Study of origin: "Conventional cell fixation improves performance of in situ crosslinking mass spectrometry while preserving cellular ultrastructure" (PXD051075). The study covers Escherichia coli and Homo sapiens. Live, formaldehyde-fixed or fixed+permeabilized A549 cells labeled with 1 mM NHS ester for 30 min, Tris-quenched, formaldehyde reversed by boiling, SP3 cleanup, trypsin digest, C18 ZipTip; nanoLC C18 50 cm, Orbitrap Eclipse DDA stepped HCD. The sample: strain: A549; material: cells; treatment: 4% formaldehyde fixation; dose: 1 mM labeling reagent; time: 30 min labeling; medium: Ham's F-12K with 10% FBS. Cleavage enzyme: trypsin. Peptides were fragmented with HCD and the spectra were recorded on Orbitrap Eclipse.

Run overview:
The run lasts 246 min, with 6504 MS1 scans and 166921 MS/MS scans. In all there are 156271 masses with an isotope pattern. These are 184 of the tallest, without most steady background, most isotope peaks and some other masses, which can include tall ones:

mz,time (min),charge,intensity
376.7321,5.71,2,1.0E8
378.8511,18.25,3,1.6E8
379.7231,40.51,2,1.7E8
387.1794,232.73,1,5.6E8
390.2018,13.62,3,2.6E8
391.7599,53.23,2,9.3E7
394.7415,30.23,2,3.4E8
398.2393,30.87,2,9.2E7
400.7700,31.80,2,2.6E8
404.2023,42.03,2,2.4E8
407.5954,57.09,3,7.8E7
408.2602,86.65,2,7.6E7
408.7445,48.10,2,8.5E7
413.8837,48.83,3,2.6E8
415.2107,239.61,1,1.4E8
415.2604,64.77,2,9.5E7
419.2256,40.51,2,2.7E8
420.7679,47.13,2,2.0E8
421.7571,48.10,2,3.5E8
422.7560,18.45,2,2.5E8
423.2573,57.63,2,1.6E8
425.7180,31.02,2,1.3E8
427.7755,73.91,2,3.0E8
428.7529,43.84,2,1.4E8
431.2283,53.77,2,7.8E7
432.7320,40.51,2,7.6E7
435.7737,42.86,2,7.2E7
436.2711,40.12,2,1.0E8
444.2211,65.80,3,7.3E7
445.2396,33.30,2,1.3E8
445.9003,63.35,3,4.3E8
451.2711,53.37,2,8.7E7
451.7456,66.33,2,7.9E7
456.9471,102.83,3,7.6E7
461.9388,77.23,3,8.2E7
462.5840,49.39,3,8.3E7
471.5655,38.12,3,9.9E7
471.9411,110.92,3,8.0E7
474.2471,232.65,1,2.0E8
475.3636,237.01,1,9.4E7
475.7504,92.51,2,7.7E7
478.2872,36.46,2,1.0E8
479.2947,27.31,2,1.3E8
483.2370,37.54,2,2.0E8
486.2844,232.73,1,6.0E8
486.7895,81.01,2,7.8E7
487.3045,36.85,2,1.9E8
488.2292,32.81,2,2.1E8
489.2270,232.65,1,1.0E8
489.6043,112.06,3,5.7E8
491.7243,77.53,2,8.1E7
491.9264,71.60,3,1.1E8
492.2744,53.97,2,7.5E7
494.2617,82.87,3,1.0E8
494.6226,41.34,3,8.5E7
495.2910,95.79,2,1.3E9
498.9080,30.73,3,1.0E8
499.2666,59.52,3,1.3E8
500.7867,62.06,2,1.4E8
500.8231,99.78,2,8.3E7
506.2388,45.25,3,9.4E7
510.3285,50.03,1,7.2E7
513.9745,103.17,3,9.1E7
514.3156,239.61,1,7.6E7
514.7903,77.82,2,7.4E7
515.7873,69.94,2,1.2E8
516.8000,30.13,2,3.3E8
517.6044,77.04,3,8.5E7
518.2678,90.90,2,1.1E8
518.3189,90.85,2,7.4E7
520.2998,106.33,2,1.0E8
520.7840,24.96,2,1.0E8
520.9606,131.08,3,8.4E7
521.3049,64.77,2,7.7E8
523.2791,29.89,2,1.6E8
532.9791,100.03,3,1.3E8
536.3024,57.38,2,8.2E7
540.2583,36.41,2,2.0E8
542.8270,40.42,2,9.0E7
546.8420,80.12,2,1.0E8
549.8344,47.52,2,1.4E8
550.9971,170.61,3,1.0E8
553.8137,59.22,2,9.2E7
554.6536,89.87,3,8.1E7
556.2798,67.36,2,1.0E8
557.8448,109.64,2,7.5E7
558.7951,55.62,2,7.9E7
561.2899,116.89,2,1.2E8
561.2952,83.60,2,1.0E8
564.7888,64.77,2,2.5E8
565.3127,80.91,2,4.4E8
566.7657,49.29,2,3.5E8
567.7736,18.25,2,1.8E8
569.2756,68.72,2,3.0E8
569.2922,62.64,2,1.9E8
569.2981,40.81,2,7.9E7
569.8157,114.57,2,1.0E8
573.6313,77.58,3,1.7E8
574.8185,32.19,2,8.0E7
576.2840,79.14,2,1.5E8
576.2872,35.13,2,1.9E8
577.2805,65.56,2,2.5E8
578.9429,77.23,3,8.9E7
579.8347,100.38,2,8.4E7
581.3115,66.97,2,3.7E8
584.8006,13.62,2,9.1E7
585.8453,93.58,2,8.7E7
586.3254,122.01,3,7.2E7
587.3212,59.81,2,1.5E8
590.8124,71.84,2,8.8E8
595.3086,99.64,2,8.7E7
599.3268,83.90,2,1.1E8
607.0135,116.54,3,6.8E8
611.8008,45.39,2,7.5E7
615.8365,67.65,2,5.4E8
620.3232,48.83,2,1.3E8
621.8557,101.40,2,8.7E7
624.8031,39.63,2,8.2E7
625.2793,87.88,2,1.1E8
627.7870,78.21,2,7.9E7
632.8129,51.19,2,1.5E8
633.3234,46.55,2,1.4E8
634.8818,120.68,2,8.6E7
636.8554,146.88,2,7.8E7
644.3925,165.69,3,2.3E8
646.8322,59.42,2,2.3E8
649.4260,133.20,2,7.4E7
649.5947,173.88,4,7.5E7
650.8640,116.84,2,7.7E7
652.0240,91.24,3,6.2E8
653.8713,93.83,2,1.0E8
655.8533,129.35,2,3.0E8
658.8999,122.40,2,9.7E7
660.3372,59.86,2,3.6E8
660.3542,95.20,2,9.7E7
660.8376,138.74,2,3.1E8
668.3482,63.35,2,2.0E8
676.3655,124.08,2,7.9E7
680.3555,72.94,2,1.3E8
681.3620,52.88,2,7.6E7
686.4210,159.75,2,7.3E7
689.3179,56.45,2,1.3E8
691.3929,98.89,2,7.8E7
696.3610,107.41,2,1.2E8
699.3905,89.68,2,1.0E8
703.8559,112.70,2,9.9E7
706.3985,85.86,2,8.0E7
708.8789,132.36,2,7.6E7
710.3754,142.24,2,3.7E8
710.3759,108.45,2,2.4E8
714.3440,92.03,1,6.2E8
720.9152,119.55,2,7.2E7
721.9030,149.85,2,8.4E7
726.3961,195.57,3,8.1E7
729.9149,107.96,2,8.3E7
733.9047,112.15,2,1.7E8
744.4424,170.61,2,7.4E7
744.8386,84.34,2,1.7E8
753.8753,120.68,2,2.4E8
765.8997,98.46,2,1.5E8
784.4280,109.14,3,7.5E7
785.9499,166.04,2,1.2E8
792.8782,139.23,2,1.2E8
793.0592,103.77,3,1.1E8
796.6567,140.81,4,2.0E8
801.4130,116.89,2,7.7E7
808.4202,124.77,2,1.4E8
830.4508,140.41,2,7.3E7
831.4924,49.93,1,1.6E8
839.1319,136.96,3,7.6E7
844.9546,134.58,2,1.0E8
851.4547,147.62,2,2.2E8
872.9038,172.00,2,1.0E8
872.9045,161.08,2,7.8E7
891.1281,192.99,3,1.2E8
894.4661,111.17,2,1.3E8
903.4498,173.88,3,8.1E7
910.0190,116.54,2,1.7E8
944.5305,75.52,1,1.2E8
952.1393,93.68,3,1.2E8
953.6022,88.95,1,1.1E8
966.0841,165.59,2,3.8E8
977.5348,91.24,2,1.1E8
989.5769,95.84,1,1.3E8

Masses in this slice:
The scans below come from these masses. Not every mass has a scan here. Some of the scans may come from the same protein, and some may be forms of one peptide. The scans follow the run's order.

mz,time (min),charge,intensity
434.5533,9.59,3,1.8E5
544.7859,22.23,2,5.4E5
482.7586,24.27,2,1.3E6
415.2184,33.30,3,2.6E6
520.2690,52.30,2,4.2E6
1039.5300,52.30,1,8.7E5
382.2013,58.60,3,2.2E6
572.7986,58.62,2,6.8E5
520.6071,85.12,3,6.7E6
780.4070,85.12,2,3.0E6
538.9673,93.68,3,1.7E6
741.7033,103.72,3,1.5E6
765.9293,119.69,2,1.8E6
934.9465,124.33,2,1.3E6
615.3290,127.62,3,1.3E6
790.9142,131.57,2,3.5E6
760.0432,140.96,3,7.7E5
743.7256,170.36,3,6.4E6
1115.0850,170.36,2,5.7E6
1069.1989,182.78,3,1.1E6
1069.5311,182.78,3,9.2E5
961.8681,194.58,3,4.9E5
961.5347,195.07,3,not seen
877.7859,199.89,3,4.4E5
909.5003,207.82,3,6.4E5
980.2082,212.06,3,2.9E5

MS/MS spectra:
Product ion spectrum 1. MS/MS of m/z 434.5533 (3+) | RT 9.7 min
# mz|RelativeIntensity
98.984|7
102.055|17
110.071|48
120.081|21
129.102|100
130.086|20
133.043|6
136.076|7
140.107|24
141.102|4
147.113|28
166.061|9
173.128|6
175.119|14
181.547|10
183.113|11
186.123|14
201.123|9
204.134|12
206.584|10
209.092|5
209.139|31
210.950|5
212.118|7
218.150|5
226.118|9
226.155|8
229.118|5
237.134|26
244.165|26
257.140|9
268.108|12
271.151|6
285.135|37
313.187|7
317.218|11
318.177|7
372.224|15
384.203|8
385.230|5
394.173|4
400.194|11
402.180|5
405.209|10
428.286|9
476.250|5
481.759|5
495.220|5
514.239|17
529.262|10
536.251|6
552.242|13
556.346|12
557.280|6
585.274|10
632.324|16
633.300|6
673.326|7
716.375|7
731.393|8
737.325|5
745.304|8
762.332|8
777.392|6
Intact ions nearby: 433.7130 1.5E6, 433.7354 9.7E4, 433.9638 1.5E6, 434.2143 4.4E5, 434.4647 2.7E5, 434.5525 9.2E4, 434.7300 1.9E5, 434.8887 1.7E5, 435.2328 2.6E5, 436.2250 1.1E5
Rank 1: RNENAC[Carbamidomethyl]K[Propionyl]GAPK selected as M+1 (very likely)
Labelled peaks: imm. E = 102.055, y1-H2O = 129.102, y1-NH3 = 130.086, imm. C(cam) = 133.043, y1 = 147.113, y2-H2O = 226.155, y2 = 244.165, b2 = 271.151, y4 = 372.224, b3 = 400.194, b4 = 514.239, y5 = 556.346, a5 = 557.280, b5 = 585.274, y6 = 716.375, b6 = 745.304

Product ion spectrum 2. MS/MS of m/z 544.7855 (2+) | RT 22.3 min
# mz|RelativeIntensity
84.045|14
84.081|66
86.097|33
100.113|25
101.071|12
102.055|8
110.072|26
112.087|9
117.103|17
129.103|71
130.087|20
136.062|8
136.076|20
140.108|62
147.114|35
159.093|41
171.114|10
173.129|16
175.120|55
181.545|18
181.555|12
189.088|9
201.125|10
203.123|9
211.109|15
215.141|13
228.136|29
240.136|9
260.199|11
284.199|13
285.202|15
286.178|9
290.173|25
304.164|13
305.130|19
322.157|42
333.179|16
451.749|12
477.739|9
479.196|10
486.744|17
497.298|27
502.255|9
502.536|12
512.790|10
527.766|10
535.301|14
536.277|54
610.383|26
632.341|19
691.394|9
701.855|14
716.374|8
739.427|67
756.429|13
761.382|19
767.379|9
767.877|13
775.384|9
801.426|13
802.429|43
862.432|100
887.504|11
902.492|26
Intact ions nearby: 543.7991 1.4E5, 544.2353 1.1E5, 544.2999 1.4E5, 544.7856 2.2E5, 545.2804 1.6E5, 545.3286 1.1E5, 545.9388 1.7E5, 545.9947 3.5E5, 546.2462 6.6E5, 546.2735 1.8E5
Rank 1: WYELGHKR (near certain)
Labelled peaks: imm. E-H2O = 84.045, imm. K-NH3 = 84.081, imm. L/I = 86.097, imm. E = 102.055, imm. H = 110.072, imm. R-NH3 = 112.087, imm. Y = 136.076, imm. W = 159.093, y1 = 175.120, a2 = 322.157, y7 2+ = 451.749, b3 = 479.196, y4 = 497.298, p-NH3 2+ = 536.277, y5 = 610.383, y6 = 739.427, y7 = 902.492

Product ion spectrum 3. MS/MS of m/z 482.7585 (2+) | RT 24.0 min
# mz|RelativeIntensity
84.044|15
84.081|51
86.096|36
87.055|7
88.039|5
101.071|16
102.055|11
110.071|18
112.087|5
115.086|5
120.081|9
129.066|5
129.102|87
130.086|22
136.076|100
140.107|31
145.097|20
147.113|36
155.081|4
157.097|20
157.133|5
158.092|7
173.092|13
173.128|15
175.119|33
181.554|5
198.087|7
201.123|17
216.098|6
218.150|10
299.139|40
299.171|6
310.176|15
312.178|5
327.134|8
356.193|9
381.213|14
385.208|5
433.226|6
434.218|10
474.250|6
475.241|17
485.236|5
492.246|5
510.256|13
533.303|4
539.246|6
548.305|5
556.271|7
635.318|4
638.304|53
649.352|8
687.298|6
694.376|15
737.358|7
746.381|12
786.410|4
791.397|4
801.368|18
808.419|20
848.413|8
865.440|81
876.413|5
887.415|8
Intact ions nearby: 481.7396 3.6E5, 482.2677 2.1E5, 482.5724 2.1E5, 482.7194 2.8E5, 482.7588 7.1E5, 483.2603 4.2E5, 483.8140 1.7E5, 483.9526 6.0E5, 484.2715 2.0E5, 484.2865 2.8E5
Rank 1: VGNK[Propionyl]EAYK (very likely)
Labelled peaks: imm. E-H2O = 84.044, imm. K-NH3 = 84.081, imm. N = 87.055, imm. E = 102.055, a2 = 129.102, y1-NH3 = 130.086, imm. Y = 136.076, y1 = 147.113, b2 = 157.097, internal NK[Propionyl] = 299.171, y2 = 310.176, internal GNK[Propionyl] = 356.193, y3 = 381.213, internal K[Propionyl]EA = 385.208, y7 2+ = 433.226, p-NH3 2+ = 474.250, internal GNK[Propionyl]E = 485.236, y4-H2O = 492.246, y4 = 510.256, y5 = 694.376, y6-NH3 = 791.397, y6 = 808.419, y7-NH3 = 848.413, y7 = 865.440

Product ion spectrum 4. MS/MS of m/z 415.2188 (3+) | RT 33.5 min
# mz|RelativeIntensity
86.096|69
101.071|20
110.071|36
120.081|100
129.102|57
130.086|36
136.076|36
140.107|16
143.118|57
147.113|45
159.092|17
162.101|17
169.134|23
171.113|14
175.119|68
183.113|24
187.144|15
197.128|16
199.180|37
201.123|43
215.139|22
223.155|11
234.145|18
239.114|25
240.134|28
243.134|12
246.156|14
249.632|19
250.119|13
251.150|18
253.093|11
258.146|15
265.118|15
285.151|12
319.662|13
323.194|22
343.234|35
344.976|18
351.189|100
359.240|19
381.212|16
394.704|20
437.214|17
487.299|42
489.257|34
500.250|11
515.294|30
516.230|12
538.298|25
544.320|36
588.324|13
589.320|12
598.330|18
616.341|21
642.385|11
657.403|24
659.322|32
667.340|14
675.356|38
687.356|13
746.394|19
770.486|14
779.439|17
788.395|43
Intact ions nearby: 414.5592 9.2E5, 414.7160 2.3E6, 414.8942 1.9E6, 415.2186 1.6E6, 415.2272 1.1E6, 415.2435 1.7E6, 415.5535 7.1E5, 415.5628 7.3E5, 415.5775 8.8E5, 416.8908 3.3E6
Rank 1: RGHFASVWQR (near certain)
Labelled peaks: imm. Q = 101.071, imm. H = 110.071, imm. F = 120.081, imm. W = 159.092, y1 = 175.119, internal ASV-H2O = 240.134, b4 2+ = 249.632, internal ASV = 258.146, b5 2+ = 285.151, b6-H2O 2+ = 319.662, a3 = 323.194, b3 = 351.189, y3 = 489.257, y4 = 588.324, y5 = 675.356, y6 = 746.394

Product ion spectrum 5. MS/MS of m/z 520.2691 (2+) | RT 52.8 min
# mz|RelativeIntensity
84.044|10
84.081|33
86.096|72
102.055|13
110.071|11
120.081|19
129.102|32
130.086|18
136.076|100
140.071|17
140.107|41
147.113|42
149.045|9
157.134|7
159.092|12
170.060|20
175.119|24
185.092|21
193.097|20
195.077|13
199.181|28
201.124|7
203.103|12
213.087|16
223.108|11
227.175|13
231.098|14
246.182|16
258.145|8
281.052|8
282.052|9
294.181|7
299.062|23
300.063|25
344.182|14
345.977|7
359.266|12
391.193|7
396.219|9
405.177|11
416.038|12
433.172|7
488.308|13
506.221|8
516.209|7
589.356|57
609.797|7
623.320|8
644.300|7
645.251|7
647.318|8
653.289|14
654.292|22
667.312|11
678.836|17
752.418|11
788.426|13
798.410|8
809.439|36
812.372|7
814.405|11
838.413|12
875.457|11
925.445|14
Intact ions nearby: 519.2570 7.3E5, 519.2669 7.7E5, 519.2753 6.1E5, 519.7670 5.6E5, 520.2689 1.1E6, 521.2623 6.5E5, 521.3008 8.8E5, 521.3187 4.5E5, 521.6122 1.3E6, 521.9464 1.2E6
Rank 1: ETGYTELVK (near certain)
Labelled peaks: imm. E-H2O = 84.044, imm. K-NH3 = 84.081, imm. L/I = 86.096, a1 = 102.055, y1-H2O = 129.102, y1-NH3 = 130.086, imm. Y = 136.076, y1 = 147.113, a2 = 203.103, b2-H2O = 213.087, b2 = 231.098, y2 = 246.182, internal TEL = 344.182, y3 = 359.266, y7-H2O 2+ = 396.219, b4-H2O = 433.172, y4 = 488.308, y5 = 589.356, y6 = 752.418, y7 = 809.439

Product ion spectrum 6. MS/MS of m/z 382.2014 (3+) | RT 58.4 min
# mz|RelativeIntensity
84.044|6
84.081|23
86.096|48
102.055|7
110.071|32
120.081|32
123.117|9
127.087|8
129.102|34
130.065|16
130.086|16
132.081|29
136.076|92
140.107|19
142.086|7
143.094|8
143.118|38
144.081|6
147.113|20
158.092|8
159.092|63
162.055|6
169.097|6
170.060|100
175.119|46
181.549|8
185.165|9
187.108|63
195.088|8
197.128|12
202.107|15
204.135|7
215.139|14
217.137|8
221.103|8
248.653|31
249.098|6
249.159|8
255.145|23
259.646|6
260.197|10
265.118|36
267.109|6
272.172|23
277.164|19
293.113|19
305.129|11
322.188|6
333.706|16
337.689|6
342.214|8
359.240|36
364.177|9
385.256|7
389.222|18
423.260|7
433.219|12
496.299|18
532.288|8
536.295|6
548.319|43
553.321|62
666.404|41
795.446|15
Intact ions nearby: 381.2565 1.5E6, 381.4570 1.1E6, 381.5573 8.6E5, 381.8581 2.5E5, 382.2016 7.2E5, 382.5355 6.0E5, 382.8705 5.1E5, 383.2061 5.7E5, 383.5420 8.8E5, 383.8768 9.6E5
Relative to scan 2, this peptide measures about 56.03 Da heavier. Recurring here: scan 2's y1. Moved by the same mass: that scan's y4 to 553.321, y5 to 666.404, y6 to 795.446.
Rank 1: WYELGHK[Propionyl]R (very likely)
Labelled peaks: imm. E-H2O = 84.044, imm. L/I = 86.096, imm. E = 102.055, imm. H = 110.071, imm. Y = 136.076, y1-NH3 = 158.092, imm. W = 159.092, y1 = 175.119, internal GH = 195.088, y3 2+ = 248.653, internal YE-CO = 265.118, y4 2+ = 277.164, internal YE = 293.113, internal HK[Propionyl] = 322.188, y5 2+ = 333.706, y2-NH3 = 342.214, y2 = 359.240, y6-H2O 2+ = 389.222, y3 = 496.299, y4-NH3 = 536.295, y4 = 553.321, y5 = 666.404, y6 = 795.446

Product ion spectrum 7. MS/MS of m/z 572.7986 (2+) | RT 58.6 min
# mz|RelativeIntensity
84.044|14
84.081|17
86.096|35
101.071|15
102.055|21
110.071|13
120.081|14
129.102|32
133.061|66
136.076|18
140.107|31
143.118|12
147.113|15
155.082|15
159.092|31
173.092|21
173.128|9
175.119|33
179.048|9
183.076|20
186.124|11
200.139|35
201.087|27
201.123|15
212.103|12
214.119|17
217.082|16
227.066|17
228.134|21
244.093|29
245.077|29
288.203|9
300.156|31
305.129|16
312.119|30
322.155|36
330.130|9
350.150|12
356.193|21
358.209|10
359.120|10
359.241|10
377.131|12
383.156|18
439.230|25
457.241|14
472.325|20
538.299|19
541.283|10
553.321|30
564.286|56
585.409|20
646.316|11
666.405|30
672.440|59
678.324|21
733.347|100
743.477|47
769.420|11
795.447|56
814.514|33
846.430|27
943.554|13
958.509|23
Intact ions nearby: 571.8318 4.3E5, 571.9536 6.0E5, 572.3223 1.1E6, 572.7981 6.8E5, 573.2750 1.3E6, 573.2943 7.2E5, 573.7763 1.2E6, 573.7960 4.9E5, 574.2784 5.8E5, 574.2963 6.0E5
Same neutral mass as scan 6, at another charge and at about the same time. The peaks in common include that scan's y1, y2, y4, y5 and y6.
Rank 1: WYELGHK[Propionyl]R (very likely)
Labelled peaks: imm. E-H2O = 84.044, imm. L/I = 86.096, imm. E = 102.055, imm. H = 110.071, imm. Y = 136.076, imm. W = 159.092, y1 = 175.119, internal ELG = 300.156, a2 = 322.155, b2 = 350.150, y2 = 359.241, y4 = 553.321, p-NH3 2+ = 564.286, y5 = 666.405, y6 = 795.447, y7 = 958.509

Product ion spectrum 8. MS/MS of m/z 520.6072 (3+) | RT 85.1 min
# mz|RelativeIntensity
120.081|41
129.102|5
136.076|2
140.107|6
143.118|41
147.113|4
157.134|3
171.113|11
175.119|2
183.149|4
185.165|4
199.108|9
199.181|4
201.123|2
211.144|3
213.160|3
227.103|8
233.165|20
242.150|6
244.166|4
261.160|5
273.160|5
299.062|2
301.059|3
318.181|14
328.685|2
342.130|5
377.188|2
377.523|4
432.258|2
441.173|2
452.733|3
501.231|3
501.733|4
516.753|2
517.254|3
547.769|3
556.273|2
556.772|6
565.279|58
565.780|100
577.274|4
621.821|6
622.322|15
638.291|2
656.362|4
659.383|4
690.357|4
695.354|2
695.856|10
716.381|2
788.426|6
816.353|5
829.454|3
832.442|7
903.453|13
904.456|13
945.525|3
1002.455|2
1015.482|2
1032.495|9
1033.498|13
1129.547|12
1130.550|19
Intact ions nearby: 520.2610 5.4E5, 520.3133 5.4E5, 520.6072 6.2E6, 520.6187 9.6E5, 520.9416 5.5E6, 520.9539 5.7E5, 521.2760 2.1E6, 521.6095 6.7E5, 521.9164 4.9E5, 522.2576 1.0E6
Rank 1: GLFLPEDENLREK (near certain)
Labelled peaks: imm. F = 120.081, y1-H2O = 129.102, a2 = 143.118, y1 = 147.113, b2 = 171.113, internal LP-CO = 183.149, internal PE-CO = 199.108, internal LP = 211.144, internal PE = 227.103, internal LF-CO = 233.165, internal LF = 261.160, b3 = 318.181, internal PED = 342.130, y3 = 432.258, y8 2+ = 516.753, y9-H2O 2+ = 556.273, y9 2+ = 565.279, y10 2+ = 621.821, y5 = 659.383, y11 2+ = 695.354, y6 = 788.426, y7 = 903.453, y7 M+1 = 904.456, b9 = 1015.482, y8 = 1032.495, y9 = 1129.547

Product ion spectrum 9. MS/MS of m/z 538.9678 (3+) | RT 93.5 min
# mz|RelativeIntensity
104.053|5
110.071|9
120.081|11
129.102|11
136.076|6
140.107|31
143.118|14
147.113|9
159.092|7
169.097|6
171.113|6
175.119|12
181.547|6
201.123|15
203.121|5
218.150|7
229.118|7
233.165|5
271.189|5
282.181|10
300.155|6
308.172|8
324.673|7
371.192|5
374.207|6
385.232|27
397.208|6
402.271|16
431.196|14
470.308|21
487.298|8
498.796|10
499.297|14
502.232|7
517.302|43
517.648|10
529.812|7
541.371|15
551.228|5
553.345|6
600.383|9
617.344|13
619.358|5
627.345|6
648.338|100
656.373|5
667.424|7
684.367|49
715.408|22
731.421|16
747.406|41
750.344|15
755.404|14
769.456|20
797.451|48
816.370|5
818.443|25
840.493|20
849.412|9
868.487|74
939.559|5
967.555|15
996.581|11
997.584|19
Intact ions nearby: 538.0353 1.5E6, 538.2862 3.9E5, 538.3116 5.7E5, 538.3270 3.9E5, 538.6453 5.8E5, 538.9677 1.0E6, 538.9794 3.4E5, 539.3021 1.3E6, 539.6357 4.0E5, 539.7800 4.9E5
Rank 1: LIRDEGLAVMDK[Propionyl]AK (very likely)
Labelled peaks: imm. M = 104.053, y1-H2O = 129.102, internal GL-CO = 143.118, y1 = 147.113, internal GL = 171.113, y2-NH3 = 201.123, y2 = 218.150, internal DK[Propionyl] = 300.155, y5 2+ = 324.673, internal DK[Propionyl]A = 371.192, y6 2+ = 374.207, y3 = 402.271, internal MDK[Propionyl] = 431.196, internal MDK[Propionyl]A = 502.232, y4 = 517.302, b5 = 627.345, y5 = 648.338, a6 = 656.373, b6 = 684.367, y6 = 747.406, a7 = 769.456, b7 = 797.451, y7 = 818.443, a8 = 840.493, b8 = 868.487, a9 = 939.559, b9 = 967.555

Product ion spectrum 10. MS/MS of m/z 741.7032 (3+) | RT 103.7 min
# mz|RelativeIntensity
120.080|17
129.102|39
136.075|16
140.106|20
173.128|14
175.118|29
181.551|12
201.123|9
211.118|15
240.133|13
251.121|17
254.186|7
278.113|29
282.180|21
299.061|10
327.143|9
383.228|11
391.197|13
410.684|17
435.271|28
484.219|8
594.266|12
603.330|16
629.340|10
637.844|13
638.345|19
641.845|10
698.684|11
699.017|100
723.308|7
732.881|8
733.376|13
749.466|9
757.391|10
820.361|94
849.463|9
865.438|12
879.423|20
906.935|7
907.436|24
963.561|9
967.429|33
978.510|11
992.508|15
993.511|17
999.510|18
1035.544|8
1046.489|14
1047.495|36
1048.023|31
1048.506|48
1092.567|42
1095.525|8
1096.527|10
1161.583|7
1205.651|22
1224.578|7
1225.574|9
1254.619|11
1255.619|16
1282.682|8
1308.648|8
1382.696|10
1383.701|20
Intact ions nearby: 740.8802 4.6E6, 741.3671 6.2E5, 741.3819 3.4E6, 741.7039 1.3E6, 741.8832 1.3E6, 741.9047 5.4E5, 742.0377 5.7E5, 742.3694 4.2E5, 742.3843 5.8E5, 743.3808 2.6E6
Rank 1: GAPK[Propionyl]TC[Carbamidomethyl]TLLEKFPETTGC[Carbamidomethyl]R selected as M+1 (very likely)
Labelled peaks: imm. F = 120.080, y1 = 175.118, internal PK[Propionyl]T = 383.228, y7 2+ = 410.684, y8 2+ = 484.219, y5 = 594.266, y17 3+ = 698.684, y17 3+ M+1 = 699.017, y6 = 723.308, internal PK[Propionyl]TC[Carbamidomethyl]TL = 757.391, y7 = 820.361, b15 2+ = 865.438, y15 2+ = 906.935, y15 2+ M+1 = 907.436, y8 = 967.429, y9 = 1095.525, y9 M+1 = 1096.527, y10 = 1224.578, y10 M+1 = 1225.574

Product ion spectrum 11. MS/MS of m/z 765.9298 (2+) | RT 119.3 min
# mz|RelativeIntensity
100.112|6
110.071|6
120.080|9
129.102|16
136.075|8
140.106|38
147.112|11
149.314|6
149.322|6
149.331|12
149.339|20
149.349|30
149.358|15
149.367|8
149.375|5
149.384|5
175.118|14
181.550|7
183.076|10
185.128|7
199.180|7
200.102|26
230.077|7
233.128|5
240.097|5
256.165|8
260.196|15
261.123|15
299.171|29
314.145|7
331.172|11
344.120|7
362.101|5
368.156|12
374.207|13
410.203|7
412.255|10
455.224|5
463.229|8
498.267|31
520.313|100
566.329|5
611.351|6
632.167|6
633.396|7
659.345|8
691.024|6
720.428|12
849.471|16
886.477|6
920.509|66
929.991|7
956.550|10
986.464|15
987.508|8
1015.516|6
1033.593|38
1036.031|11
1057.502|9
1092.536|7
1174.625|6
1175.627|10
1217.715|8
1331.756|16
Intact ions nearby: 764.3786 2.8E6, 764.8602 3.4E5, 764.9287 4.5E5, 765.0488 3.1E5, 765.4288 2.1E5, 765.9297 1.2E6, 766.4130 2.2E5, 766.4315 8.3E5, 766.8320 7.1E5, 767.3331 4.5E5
Rank 1: AQNK[Propionyl]IAESIPYLK (very likely)
Labelled peaks: y1-H2O = 129.102, imm. Y = 136.075, y1 = 147.112, b2-NH3 = 183.076, internal IA = 185.128, b2 = 200.102, internal PY-CO = 233.128, y2 = 260.196, internal PY = 261.123, internal NK[Propionyl] = 299.171, b3 = 314.145, internal IPY = 374.207, internal NK[Propionyl]I = 412.255, b4 = 498.267, y4 = 520.313, b5 = 611.351, y5 = 633.396, y6 = 720.428, y7 = 849.471, y8 = 920.509, y9 = 1033.593, y10 = 1217.715, y11 = 1331.756

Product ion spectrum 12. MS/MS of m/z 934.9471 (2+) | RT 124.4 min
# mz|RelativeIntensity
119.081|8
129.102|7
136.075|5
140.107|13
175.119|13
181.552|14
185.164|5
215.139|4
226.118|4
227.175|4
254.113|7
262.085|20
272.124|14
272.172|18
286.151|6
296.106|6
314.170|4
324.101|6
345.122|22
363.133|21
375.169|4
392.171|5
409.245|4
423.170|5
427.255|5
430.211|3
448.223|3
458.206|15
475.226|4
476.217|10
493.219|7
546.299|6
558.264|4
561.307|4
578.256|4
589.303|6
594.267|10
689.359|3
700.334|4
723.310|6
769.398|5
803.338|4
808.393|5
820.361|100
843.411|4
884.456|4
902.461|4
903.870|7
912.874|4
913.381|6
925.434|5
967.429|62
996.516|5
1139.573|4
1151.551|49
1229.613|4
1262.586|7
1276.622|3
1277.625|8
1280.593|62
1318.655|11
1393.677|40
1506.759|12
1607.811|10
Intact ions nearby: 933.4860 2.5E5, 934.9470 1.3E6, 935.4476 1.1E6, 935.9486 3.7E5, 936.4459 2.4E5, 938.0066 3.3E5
Rank 1: TC[Carbamidomethyl]TLLEK[Propionyl]FPETTGC[Carbamidomethyl]R (very likely)
Labelled peaks: y1 = 175.119, internal TL = 215.139, internal LL = 227.175, b2 = 262.085, internal EK[Propionyl] = 314.170, b3-H2O = 345.122, b3 = 363.133, internal C[Carbamidomethyl]TL = 375.169, y3 = 392.171, internal LEK[Propionyl]-H2O = 409.245, internal LEK[Propionyl] = 427.255, a4 = 448.223, b4-H2O = 458.206, b4 = 476.217, y4 = 493.219, a5 = 561.307, b5 = 589.303, y5 = 594.267, b6-H2O = 700.334, y6 = 723.310, y7-NH3 = 803.338, y7 = 820.361, b7-H2O = 884.456, b7 = 902.461, y8 = 967.429, y9 = 1151.551, y10-H2O = 1262.586, y10 = 1280.593, y11 = 1393.677, y12 = 1506.759, y13 = 1607.811

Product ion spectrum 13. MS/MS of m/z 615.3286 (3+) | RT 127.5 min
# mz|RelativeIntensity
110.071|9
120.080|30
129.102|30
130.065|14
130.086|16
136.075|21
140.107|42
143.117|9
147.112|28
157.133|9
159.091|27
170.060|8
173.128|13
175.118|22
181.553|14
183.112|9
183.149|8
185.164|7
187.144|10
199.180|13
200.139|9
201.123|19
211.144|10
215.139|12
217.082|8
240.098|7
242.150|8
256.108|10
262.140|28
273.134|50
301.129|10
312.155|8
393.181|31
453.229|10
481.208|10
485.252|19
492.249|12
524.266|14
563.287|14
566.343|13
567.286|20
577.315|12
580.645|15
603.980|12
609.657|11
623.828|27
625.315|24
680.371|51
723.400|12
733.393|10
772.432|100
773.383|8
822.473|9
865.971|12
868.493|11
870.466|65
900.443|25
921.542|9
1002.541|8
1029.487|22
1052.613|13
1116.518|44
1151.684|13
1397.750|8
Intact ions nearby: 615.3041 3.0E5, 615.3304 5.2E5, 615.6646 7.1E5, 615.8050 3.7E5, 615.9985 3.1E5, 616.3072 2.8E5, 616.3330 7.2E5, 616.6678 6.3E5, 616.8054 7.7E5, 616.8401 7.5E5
Rank 1: NWK[Propionyl]LIRDEGLAVMDK (very likely)
Labelled peaks: y1-H2O = 129.102, y1-NH3 = 130.086, y1 = 147.112, imm. W = 159.091, internal GLA = 242.150, y2 = 262.140, a2 = 273.134, b2 = 301.129, y3 = 393.181, b3 = 485.252, y4 = 492.249, y5 = 563.287, y10 2+ = 567.286, y14 3+ = 577.315, p-NH3 3+ = 609.657, y11 2+ = 623.828, y12 2+ = 680.371, y7 = 733.393, y13 2+ = 772.432

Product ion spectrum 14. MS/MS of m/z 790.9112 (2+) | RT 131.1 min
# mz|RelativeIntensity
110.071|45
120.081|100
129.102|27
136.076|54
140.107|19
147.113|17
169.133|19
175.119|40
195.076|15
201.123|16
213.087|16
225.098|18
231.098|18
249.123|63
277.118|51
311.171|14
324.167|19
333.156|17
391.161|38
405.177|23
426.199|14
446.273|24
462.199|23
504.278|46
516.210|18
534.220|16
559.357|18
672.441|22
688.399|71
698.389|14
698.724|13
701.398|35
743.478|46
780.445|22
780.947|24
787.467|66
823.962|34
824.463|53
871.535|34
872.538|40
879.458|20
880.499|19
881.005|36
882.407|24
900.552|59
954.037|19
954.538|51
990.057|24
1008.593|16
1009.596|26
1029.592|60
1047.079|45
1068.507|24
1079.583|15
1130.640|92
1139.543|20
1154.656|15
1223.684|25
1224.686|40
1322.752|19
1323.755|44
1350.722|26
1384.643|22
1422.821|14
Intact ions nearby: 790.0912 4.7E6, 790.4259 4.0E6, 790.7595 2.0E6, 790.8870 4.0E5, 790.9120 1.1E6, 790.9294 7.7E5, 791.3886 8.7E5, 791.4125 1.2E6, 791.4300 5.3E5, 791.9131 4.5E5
Against scan 5, the neutral mass is about 541.28 Da heavier. Recurring here: scan 5's b2. Moved by the same mass: that scan's y1 to 688.399 (y5 here), y2 to 787.467 (y6 here), y3 to 900.552 (y7 here), y4 to 1029.592 (y8 here), y5 to 1130.640 (y9 here).
Rank 1: ETGYTELVK[Propionyl]SLER (very likely)
Labelled peaks: imm. Y = 136.076, y1 = 175.119, b2-H2O = 213.087, b2 = 231.098, y4 = 504.278, b5-H2O = 534.220, y5 = 688.399, y6 = 787.467, y7 = 900.552, y8 = 1029.592, y9 = 1130.640, y11 = 1350.722

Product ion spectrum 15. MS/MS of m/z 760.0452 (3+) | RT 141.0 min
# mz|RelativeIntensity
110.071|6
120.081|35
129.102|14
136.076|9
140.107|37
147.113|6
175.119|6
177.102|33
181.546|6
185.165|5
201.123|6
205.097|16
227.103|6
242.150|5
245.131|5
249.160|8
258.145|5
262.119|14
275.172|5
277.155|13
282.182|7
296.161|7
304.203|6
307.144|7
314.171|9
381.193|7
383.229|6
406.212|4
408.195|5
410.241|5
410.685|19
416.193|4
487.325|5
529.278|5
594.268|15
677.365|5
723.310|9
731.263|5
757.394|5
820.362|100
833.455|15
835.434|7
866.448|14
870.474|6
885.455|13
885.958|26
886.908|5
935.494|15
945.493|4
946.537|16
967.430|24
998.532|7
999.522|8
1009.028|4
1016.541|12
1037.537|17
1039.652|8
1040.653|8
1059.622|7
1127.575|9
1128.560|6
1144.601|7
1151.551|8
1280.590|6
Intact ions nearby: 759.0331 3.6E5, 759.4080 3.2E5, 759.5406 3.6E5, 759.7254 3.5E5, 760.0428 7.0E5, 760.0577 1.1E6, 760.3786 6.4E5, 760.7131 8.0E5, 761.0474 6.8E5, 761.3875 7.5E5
Against scan 12, the neutral mass is about 409.23 Da heavier. Recurring here: scan 12's y1, y5, y6, y7, y8, y9 and y10. Moved by the same mass: scan 12's b4 to 885.455 (b8 here), b5 to 998.532 (b9 here).
Rank 1: GAPK[Propionyl]TC[Carbamidomethyl]TLLEK[Propionyl]FPETTGC[Carbamidomethyl]R (very likely)
Labelled peaks: imm. F = 120.081, y1 = 175.119, internal PK[Propionyl]T = 383.229, b4 = 410.241, y7 2+ = 410.685, y5 = 594.268, y6 = 723.310, internal PK[Propionyl]TC[Carbamidomethyl]TL = 757.394, y7 = 820.362, b8 = 885.455, y8 = 967.430, b9 = 998.532, b10 = 1127.575, y9 = 1151.551, y10 = 1280.590

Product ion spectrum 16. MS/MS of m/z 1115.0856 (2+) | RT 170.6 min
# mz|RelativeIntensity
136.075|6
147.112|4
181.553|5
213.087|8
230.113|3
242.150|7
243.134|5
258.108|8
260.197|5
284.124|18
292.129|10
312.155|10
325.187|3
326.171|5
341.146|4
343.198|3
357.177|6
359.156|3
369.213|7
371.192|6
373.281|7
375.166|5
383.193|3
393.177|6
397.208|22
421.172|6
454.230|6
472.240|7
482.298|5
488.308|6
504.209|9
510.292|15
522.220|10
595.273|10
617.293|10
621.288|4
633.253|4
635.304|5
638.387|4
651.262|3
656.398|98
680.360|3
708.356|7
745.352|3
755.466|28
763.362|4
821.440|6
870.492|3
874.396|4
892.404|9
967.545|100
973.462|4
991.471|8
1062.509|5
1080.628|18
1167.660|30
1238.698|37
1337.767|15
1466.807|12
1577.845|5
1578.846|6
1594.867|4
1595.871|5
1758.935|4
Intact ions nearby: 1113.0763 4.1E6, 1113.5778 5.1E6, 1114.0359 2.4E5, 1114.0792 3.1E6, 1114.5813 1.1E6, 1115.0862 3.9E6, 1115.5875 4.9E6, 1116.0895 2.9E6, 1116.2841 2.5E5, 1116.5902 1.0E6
Rank 1: GAIETYQEVASLPDVPADLLK (near certain)
Labelled peaks: imm. Y = 136.075, y1 = 147.112, internal PD = 213.087, internal QE-CO = 230.113, b3 = 242.150, internal IE = 243.134, internal QE = 258.108, y2 = 260.197, internal PAD = 284.124, internal YQ = 292.129, internal PDV = 312.155, internal LPD = 326.171, a4 = 343.198, internal QEV = 357.177, internal ASLP = 369.213, b4 = 371.192, y3 = 373.281, internal TYQ-H2O = 375.166, internal DVPA = 383.193, internal TYQ = 393.177, internal PADL = 397.208, internal YQE = 421.172, b5-H2O = 454.230, b5 = 472.240, y4 = 488.308, internal PADLL = 510.292, internal ETYQ = 522.220, internal PDVPAD = 595.273, b6-H2O = 617.293, b6 = 635.304, y6-H2O = 638.387, y6 = 656.398, b7-H2O = 745.352, y7 = 755.466, b7 = 763.362, y8 = 870.492, b8-H2O = 874.396, b8 = 892.404, y9 = 967.545, b9-H2O = 973.462, b9 = 991.471, b10 = 1062.509, y10 = 1080.628, y11 = 1167.660, y12 = 1238.698, y13 = 1337.767, y14 = 1466.807, y15-NH3 = 1577.845, y15-NH3 M+1 = 1578.846, y15 = 1594.867, y15 M+1 = 1595.871

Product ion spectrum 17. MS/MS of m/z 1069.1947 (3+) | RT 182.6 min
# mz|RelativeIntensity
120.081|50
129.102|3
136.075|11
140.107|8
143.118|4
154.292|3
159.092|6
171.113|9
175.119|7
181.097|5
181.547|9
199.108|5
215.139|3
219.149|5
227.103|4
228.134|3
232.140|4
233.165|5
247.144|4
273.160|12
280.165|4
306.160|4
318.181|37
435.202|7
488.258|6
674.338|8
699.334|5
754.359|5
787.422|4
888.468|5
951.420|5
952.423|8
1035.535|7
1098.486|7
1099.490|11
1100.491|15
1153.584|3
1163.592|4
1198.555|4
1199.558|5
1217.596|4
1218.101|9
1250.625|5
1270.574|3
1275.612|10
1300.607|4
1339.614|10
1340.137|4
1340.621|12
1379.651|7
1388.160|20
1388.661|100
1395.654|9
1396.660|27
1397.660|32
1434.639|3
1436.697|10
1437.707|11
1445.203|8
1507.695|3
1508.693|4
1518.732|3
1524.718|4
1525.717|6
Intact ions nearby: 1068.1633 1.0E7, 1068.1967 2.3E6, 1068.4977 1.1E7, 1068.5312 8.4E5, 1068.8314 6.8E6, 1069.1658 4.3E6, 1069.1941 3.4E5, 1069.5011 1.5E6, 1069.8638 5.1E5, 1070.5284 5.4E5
Compared with scan 8, the neutral mass is about 1645.76 Da heavier. The peaks in common include that scan's b2 and b3. Moved by the same mass, divided by the ion's charge: scan 8's y9 2+ to 1388.160 (y22 2+ here).
Rank 1: GLFLPEDENLREK[Propionyl]GDWSQFTLWQQGR (very likely)
Labelled peaks: imm. F = 120.081, a2 = 143.118, imm. W = 159.092, b2 = 171.113, y1 = 175.119, y2 = 232.140, b3 = 318.181, y4 = 488.258, y5 = 674.338, y6 = 787.422, y7 = 888.468, y8 = 1035.535, y9 = 1163.592, y19 2+ = 1217.596, y19 2+ M+1 = 1218.101, y10 = 1250.625, y22-NH3 2+ = 1379.651, y22 2+ = 1388.160, b12-NH3 = 1396.660, b12-NH3 M+1 = 1397.660, y11 = 1436.697, y11 M+1 = 1437.707

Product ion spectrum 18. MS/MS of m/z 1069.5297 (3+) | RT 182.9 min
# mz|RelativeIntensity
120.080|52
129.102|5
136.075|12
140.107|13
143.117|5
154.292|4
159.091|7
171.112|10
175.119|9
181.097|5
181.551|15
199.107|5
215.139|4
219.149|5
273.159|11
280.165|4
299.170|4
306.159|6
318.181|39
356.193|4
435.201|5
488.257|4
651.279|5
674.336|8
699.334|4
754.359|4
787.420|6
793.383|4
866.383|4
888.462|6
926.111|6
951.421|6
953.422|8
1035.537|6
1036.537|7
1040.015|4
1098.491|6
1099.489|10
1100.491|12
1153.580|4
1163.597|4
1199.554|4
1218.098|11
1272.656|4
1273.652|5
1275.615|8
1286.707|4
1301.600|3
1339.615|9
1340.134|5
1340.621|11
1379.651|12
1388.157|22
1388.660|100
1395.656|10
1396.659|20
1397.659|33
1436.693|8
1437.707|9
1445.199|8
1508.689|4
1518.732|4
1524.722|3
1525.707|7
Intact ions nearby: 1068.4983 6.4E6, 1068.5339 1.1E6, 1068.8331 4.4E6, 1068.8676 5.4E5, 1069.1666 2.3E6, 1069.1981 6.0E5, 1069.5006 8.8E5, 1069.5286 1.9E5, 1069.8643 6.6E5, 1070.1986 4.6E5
Compared with scan 17, this peptide measures about 1.01 Da heavier. Recurring here: that scan's y1, y4, y5, y6, y7, y8, y9 and y11. Shifted by that mass, divided by the ion's charge: that scan's y19 2+ to 1218.098, y22 2+ to 1388.660.
Rank 1: GLFLPEDENLREK[Carbamidomethyl]GDWSQFTLWQQGR (toss-up); GLFLPEDENLREKGD[Carbamidomethyl]WSQFTLWQQGR (long shot); GLFLPEDENLRE[Carbamidomethyl]KGDWSQFTLWQQGR (long shot)
Labelled peaks (best match): imm. F = 120.080, a2 = 143.117, imm. W = 159.091, b2 = 171.112, y1 = 175.119, internal TL = 215.139, b3 = 318.181, y4 = 488.257, y5 = 674.336, y6 = 787.420, y7 = 888.462, y8 = 1035.537, y8 M+1 = 1036.537, y16 2+ = 1040.015, y18 2+ = 1153.580, y9 = 1163.597, y19 2+ = 1218.098, y20 2+ = 1275.615, y21 2+ = 1340.134, y22-H2O 2+ = 1379.651, y22 2+ = 1388.660, b12-NH3 = 1396.659, b12-NH3 M+1 = 1397.659, y11 = 1436.693, y11 M+1 = 1437.707, y23 2+ = 1445.199, y24 2+ = 1518.732

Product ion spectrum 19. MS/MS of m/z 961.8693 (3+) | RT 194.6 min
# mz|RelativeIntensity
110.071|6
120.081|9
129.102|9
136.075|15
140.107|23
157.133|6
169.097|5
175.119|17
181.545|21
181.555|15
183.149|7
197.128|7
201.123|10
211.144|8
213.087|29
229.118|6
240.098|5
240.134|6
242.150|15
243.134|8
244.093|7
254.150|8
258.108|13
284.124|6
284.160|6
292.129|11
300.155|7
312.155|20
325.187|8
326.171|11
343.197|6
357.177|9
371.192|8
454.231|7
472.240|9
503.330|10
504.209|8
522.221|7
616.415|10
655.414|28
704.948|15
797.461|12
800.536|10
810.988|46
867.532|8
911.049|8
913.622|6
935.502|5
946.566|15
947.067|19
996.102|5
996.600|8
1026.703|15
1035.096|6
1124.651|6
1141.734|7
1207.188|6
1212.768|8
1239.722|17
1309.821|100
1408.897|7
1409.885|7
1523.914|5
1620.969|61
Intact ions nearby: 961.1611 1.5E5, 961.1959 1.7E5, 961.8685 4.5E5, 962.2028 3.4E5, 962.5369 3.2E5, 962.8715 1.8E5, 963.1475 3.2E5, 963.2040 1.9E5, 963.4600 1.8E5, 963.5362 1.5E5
Rank 1: GAIETYQEVASLPDVPADLLK[Propionyl]LSLKR selected as M+1 (very likely)
Labelled peaks: imm. Y = 136.075, internal PA = 169.097, y1 = 175.119, internal LP-CO = 183.149, internal VP = 197.128, internal SL = 201.123, internal LP = 211.144, internal PD = 213.087, internal EV = 229.118, internal QE-H2O = 240.098, b3 = 242.150, internal IE = 243.134, internal QE = 258.108, internal PAD = 284.124, internal YQ = 292.129, internal EVA = 300.155, internal PDV = 312.155, internal LPD = 326.171, a4 = 343.197, internal QEV = 357.177, b4 = 371.192, b5-H2O = 454.231, b5 = 472.240, y4 = 503.330, internal ETYQ = 522.221, y5 = 616.415, y11 2+ = 655.414, y12 2+ = 704.948, y6 = 800.536, y14 2+ = 810.988, y15 2+ = 867.532, y16 2+ = 911.049, y7 = 913.622, y17 2+ = 946.566, y17 2+ M+1 = 947.067, y18 2+ = 996.102, y18 2+ M+1 = 996.600, y8 = 1026.703, y20 2+ = 1124.651, y9 = 1141.734, y10 = 1212.768, y11 = 1309.821, y12 = 1408.897, y13 = 1523.914, y14 = 1620.969

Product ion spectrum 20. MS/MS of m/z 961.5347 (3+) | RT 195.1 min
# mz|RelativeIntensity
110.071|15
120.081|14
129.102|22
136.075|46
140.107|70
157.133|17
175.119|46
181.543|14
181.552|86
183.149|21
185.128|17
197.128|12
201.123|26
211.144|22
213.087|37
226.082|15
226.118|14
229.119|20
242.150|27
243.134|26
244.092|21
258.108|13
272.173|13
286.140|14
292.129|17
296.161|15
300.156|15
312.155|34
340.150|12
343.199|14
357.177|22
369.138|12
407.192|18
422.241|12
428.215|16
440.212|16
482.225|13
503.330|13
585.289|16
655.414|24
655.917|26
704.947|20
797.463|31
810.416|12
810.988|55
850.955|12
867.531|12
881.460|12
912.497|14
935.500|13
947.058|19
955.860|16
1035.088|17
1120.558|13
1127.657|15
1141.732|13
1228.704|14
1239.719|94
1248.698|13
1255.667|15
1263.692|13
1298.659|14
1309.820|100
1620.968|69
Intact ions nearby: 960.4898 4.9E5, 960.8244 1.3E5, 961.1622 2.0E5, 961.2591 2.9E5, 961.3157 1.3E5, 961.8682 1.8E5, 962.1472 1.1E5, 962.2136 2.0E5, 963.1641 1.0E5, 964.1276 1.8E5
Rank 1: GAIETYQEVASLPDVPADLLK[Propionyl]LSLKR (long shot)
Labelled peaks: imm. Y = 136.075, y1 = 175.119, b3 = 242.150, internal EVA = 300.156, internal PDV = 312.155, internal QEV = 357.177, internal QEVA = 428.215, y4 = 503.330, y11 2+ = 655.414, y11 2+ M+1 = 655.917, y12 2+ = 704.947, y14 2+ = 810.988, y15 2+ = 867.531, p-NH3 3+ = 955.860, y9 = 1141.732, y11 = 1309.820, y14 = 1620.968

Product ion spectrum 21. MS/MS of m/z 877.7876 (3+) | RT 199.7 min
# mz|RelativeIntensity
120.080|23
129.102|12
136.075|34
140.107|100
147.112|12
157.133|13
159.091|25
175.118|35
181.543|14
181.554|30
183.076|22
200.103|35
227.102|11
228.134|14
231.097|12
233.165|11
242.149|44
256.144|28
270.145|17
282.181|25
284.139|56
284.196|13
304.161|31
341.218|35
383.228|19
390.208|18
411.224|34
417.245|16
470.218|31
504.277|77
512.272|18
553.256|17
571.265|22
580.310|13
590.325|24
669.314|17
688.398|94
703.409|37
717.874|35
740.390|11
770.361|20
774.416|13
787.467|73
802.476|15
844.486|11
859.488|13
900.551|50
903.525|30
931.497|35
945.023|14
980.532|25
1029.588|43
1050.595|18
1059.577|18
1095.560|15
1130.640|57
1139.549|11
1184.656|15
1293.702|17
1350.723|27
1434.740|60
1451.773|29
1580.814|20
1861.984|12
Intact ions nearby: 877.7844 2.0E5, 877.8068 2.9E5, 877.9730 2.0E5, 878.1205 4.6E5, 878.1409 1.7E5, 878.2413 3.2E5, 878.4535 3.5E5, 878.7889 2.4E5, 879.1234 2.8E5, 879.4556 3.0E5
Against scan 14, this peptide measures about 1050.53 Da heavier. Recurring here: scan 14's y1, y4, y5, y6, y7, y8, y9 and y11.
Rank 1: AQPWWTPK[Propionyl]ETGYTELVK[Propionyl]SLER (very likely)
Labelled peaks: imm. Y = 136.075, imm. W = 159.091, y1 = 175.118, b2-NH3 = 183.076, b2 = 200.103, internal ET = 231.097, internal PW-CO = 256.144, internal PK[Propionyl] = 282.181, internal PW = 284.139, internal VK[Propionyl] = 284.196, y2 = 304.161, internal TPK[Propionyl] = 383.228, internal PK[Propionyl]E = 411.224, y3 = 417.245, internal PWW = 470.218, y4 = 504.277, internal TPK[Propionyl]E = 512.272, internal PWWT = 571.265, b5 = 669.314, y5 = 688.398, y12-NH3 2+ = 717.874, b6 = 770.361, y6 = 787.467, y7 = 900.551, y15 2+ = 931.497, y8 = 1029.588, y9 = 1130.640, y10 = 1293.702, y11 = 1350.723, y12-NH3 = 1434.740, y12 = 1451.773, y13 = 1580.814, y15 = 1861.984

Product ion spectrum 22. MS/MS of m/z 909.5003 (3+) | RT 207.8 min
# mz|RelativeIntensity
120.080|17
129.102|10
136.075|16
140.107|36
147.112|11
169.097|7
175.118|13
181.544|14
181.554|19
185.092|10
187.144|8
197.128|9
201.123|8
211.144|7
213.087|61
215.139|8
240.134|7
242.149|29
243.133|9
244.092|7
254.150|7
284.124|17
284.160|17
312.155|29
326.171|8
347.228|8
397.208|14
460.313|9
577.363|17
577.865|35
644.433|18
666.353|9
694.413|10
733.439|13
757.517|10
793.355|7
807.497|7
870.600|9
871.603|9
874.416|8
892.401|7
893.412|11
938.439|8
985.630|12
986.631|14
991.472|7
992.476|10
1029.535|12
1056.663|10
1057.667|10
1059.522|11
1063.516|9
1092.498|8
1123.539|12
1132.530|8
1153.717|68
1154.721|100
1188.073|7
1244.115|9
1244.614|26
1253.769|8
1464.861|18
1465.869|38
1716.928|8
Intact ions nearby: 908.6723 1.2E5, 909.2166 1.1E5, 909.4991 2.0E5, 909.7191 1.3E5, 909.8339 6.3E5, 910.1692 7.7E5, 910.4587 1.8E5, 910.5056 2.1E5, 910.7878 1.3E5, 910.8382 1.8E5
Compared with scan 16, this peptide measures about 497.32 Da heavier. Shared peaks include that scan's b3, b8, b9 and y1. Moved by the same mass: that scan's y2 to 757.517 (y6 here), y3 to 870.600 (y7 here), y4 to 985.630 (y8 here), y6 to 1153.717 (y10 here), y9 to 1464.861 (y13 here).
Rank 1: GAIETYQEVASLPDVPADLLK[Propionyl]LSLK (very likely)
Labelled peaks: y1-H2O = 129.102, imm. Y = 136.075, y1 = 147.112, b3 = 242.149, internal PAD = 284.124, internal PDV = 312.155, internal LPD = 326.171, y3 = 347.228, internal PADL = 397.208, y4 = 460.313, y10 2+ = 577.363, y5 = 644.433, internal PADLLK[Propionyl] = 694.413, y6 = 757.517, y7 = 870.600, y7 M+1 = 871.603, b8 = 892.401, y8 = 985.630, y8 M+1 = 986.631, b9 = 991.472, y9 = 1056.663, y9 M+1 = 1057.667, y10 = 1153.717, b12-H2O = 1244.614, y13 = 1464.861

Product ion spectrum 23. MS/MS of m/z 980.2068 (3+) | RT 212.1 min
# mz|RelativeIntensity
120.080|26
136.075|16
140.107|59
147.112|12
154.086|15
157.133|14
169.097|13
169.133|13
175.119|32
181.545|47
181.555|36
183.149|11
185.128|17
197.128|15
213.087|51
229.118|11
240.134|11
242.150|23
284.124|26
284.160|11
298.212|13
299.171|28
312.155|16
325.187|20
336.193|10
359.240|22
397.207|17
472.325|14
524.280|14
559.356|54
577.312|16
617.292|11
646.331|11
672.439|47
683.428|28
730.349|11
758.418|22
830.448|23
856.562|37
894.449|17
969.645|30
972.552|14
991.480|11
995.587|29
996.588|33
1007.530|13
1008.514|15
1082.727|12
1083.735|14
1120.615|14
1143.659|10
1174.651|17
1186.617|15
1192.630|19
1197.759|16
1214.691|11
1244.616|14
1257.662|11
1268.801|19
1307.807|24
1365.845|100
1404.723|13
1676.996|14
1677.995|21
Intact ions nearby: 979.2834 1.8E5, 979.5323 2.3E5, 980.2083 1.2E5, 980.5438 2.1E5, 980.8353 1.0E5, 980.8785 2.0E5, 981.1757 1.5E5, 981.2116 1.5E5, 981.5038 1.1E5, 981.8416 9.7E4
Relative to scan 22, this peptide measures about 212.12 Da heavier. The peaks in common include scan 22's b3 and b9. Shifted by that mass: that scan's y1 to 359.240 (y2 here), y3 to 559.356 (y4 here), y4 to 672.439 (y5 here), y5 to 856.562 (y6 here), y6 to 969.645 (y7 here).
Rank 1: GAIETYQEVASLPDVPADLLK[Propionyl]LSLK[Propionyl]R (very likely)
Labelled peaks: imm. Y = 136.075, y1 = 175.119, b3 = 242.150, internal PAD = 284.124, internal PDV = 312.155, y2 = 359.240, internal PADL = 397.207, y3 = 472.325, y4 = 559.356, b6-H2O = 617.292, y5 = 672.439, y11 2+ = 683.428, y6 = 856.562, y7 = 969.645, b9 = 991.480, y8 = 1082.727, y8 M+1 = 1083.735, y20-H2O 2+ = 1143.659, y9 = 1197.759, b12-H2O = 1244.616, y10 = 1268.801, y11 = 1365.845, y14 = 1676.996, y14 M+1 = 1677.995

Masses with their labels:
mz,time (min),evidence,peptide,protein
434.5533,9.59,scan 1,RNENAC[Carbamidomethyl]K[Propionyl]GAPK selected as M+1,ASPH
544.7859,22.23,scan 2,WYELGHKR,ASPH
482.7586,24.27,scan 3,VGNK[Propionyl]EAYK,ASPH
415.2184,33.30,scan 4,RGHFASVWQR,ASPH
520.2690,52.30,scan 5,ETGYTELVK,ASPH
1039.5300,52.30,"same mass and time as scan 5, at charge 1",ETGYTELVK,ASPH
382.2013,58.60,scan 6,WYELGHK[Propionyl]R,ASPH
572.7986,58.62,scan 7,WYELGHK[Propionyl]R,ASPH
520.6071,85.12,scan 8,GLFLPEDENLREK,ASPH
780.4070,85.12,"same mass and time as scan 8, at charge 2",GLFLPEDENLREK,ASPH
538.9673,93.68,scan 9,LIRDEGLAVMDK[Propionyl]AK,ASPH
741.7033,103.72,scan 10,GAPK[Propionyl]TC[Carbamidomethyl]TLLEKFPETTGC[Carbamidomethyl]R selected as M+1,ASPH
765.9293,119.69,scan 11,AQNK[Propionyl]IAESIPYLK,ASPH
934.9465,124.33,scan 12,TC[Carbamidomethyl]TLLEK[Propionyl]FPETTGC[Carbamidomethyl]R,ASPH
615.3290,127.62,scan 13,NWK[Propionyl]LIRDEGLAVMDK,ASPH
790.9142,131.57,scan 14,ETGYTELVK[Propionyl]SLER,ASPH
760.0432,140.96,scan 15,GAPK[Propionyl]TC[Carbamidomethyl]TLLEK[Propionyl]FPETTGC[Carbamidomethyl]R,ASPH
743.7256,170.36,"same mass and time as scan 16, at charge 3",GAIETYQEVASLPDVPADLLK,ASPH
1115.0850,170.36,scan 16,GAIETYQEVASLPDVPADLLK,ASPH
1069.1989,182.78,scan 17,GLFLPEDENLREK[Propionyl]GDWSQFTLWQQGR,ASPH
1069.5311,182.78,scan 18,GLFLPEDENLREK[Carbamidomethyl]GDWSQFTLWQQGR (uncertain),"ASPH, if the peptide is right"
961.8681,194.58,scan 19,GAIETYQEVASLPDVPADLLK[Propionyl]LSLKR selected as M+1,ASPH
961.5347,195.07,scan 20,GAIETYQEVASLPDVPADLLK[Propionyl]LSLKR (only a guess),"ASPH, if the peptide is right"
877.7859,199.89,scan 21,AQPWWTPK[Propionyl]ETGYTELVK[Propionyl]SLER,ASPH
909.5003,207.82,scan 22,GAIETYQEVASLPDVPADLLK[Propionyl]LSLK,ASPH
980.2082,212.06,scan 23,GAIETYQEVASLPDVPADLLK[Propionyl]LSLK[Propionyl]R,ASPH

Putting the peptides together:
- Scans 1, 2, 3, 4, 5, 6, 7, 8, 9, 10, 11, 12, 13, 14, 15, 16, 17, 19, 21, 22 and 23: 17 peptides of Aspartyl/asparaginyl beta-hydroxylase (ASPH, Q12797). These scans cover residues 400-425, 500-512, 538-562 and 572-661 of its 758 residues. Scans 18 and 20 may belong here too.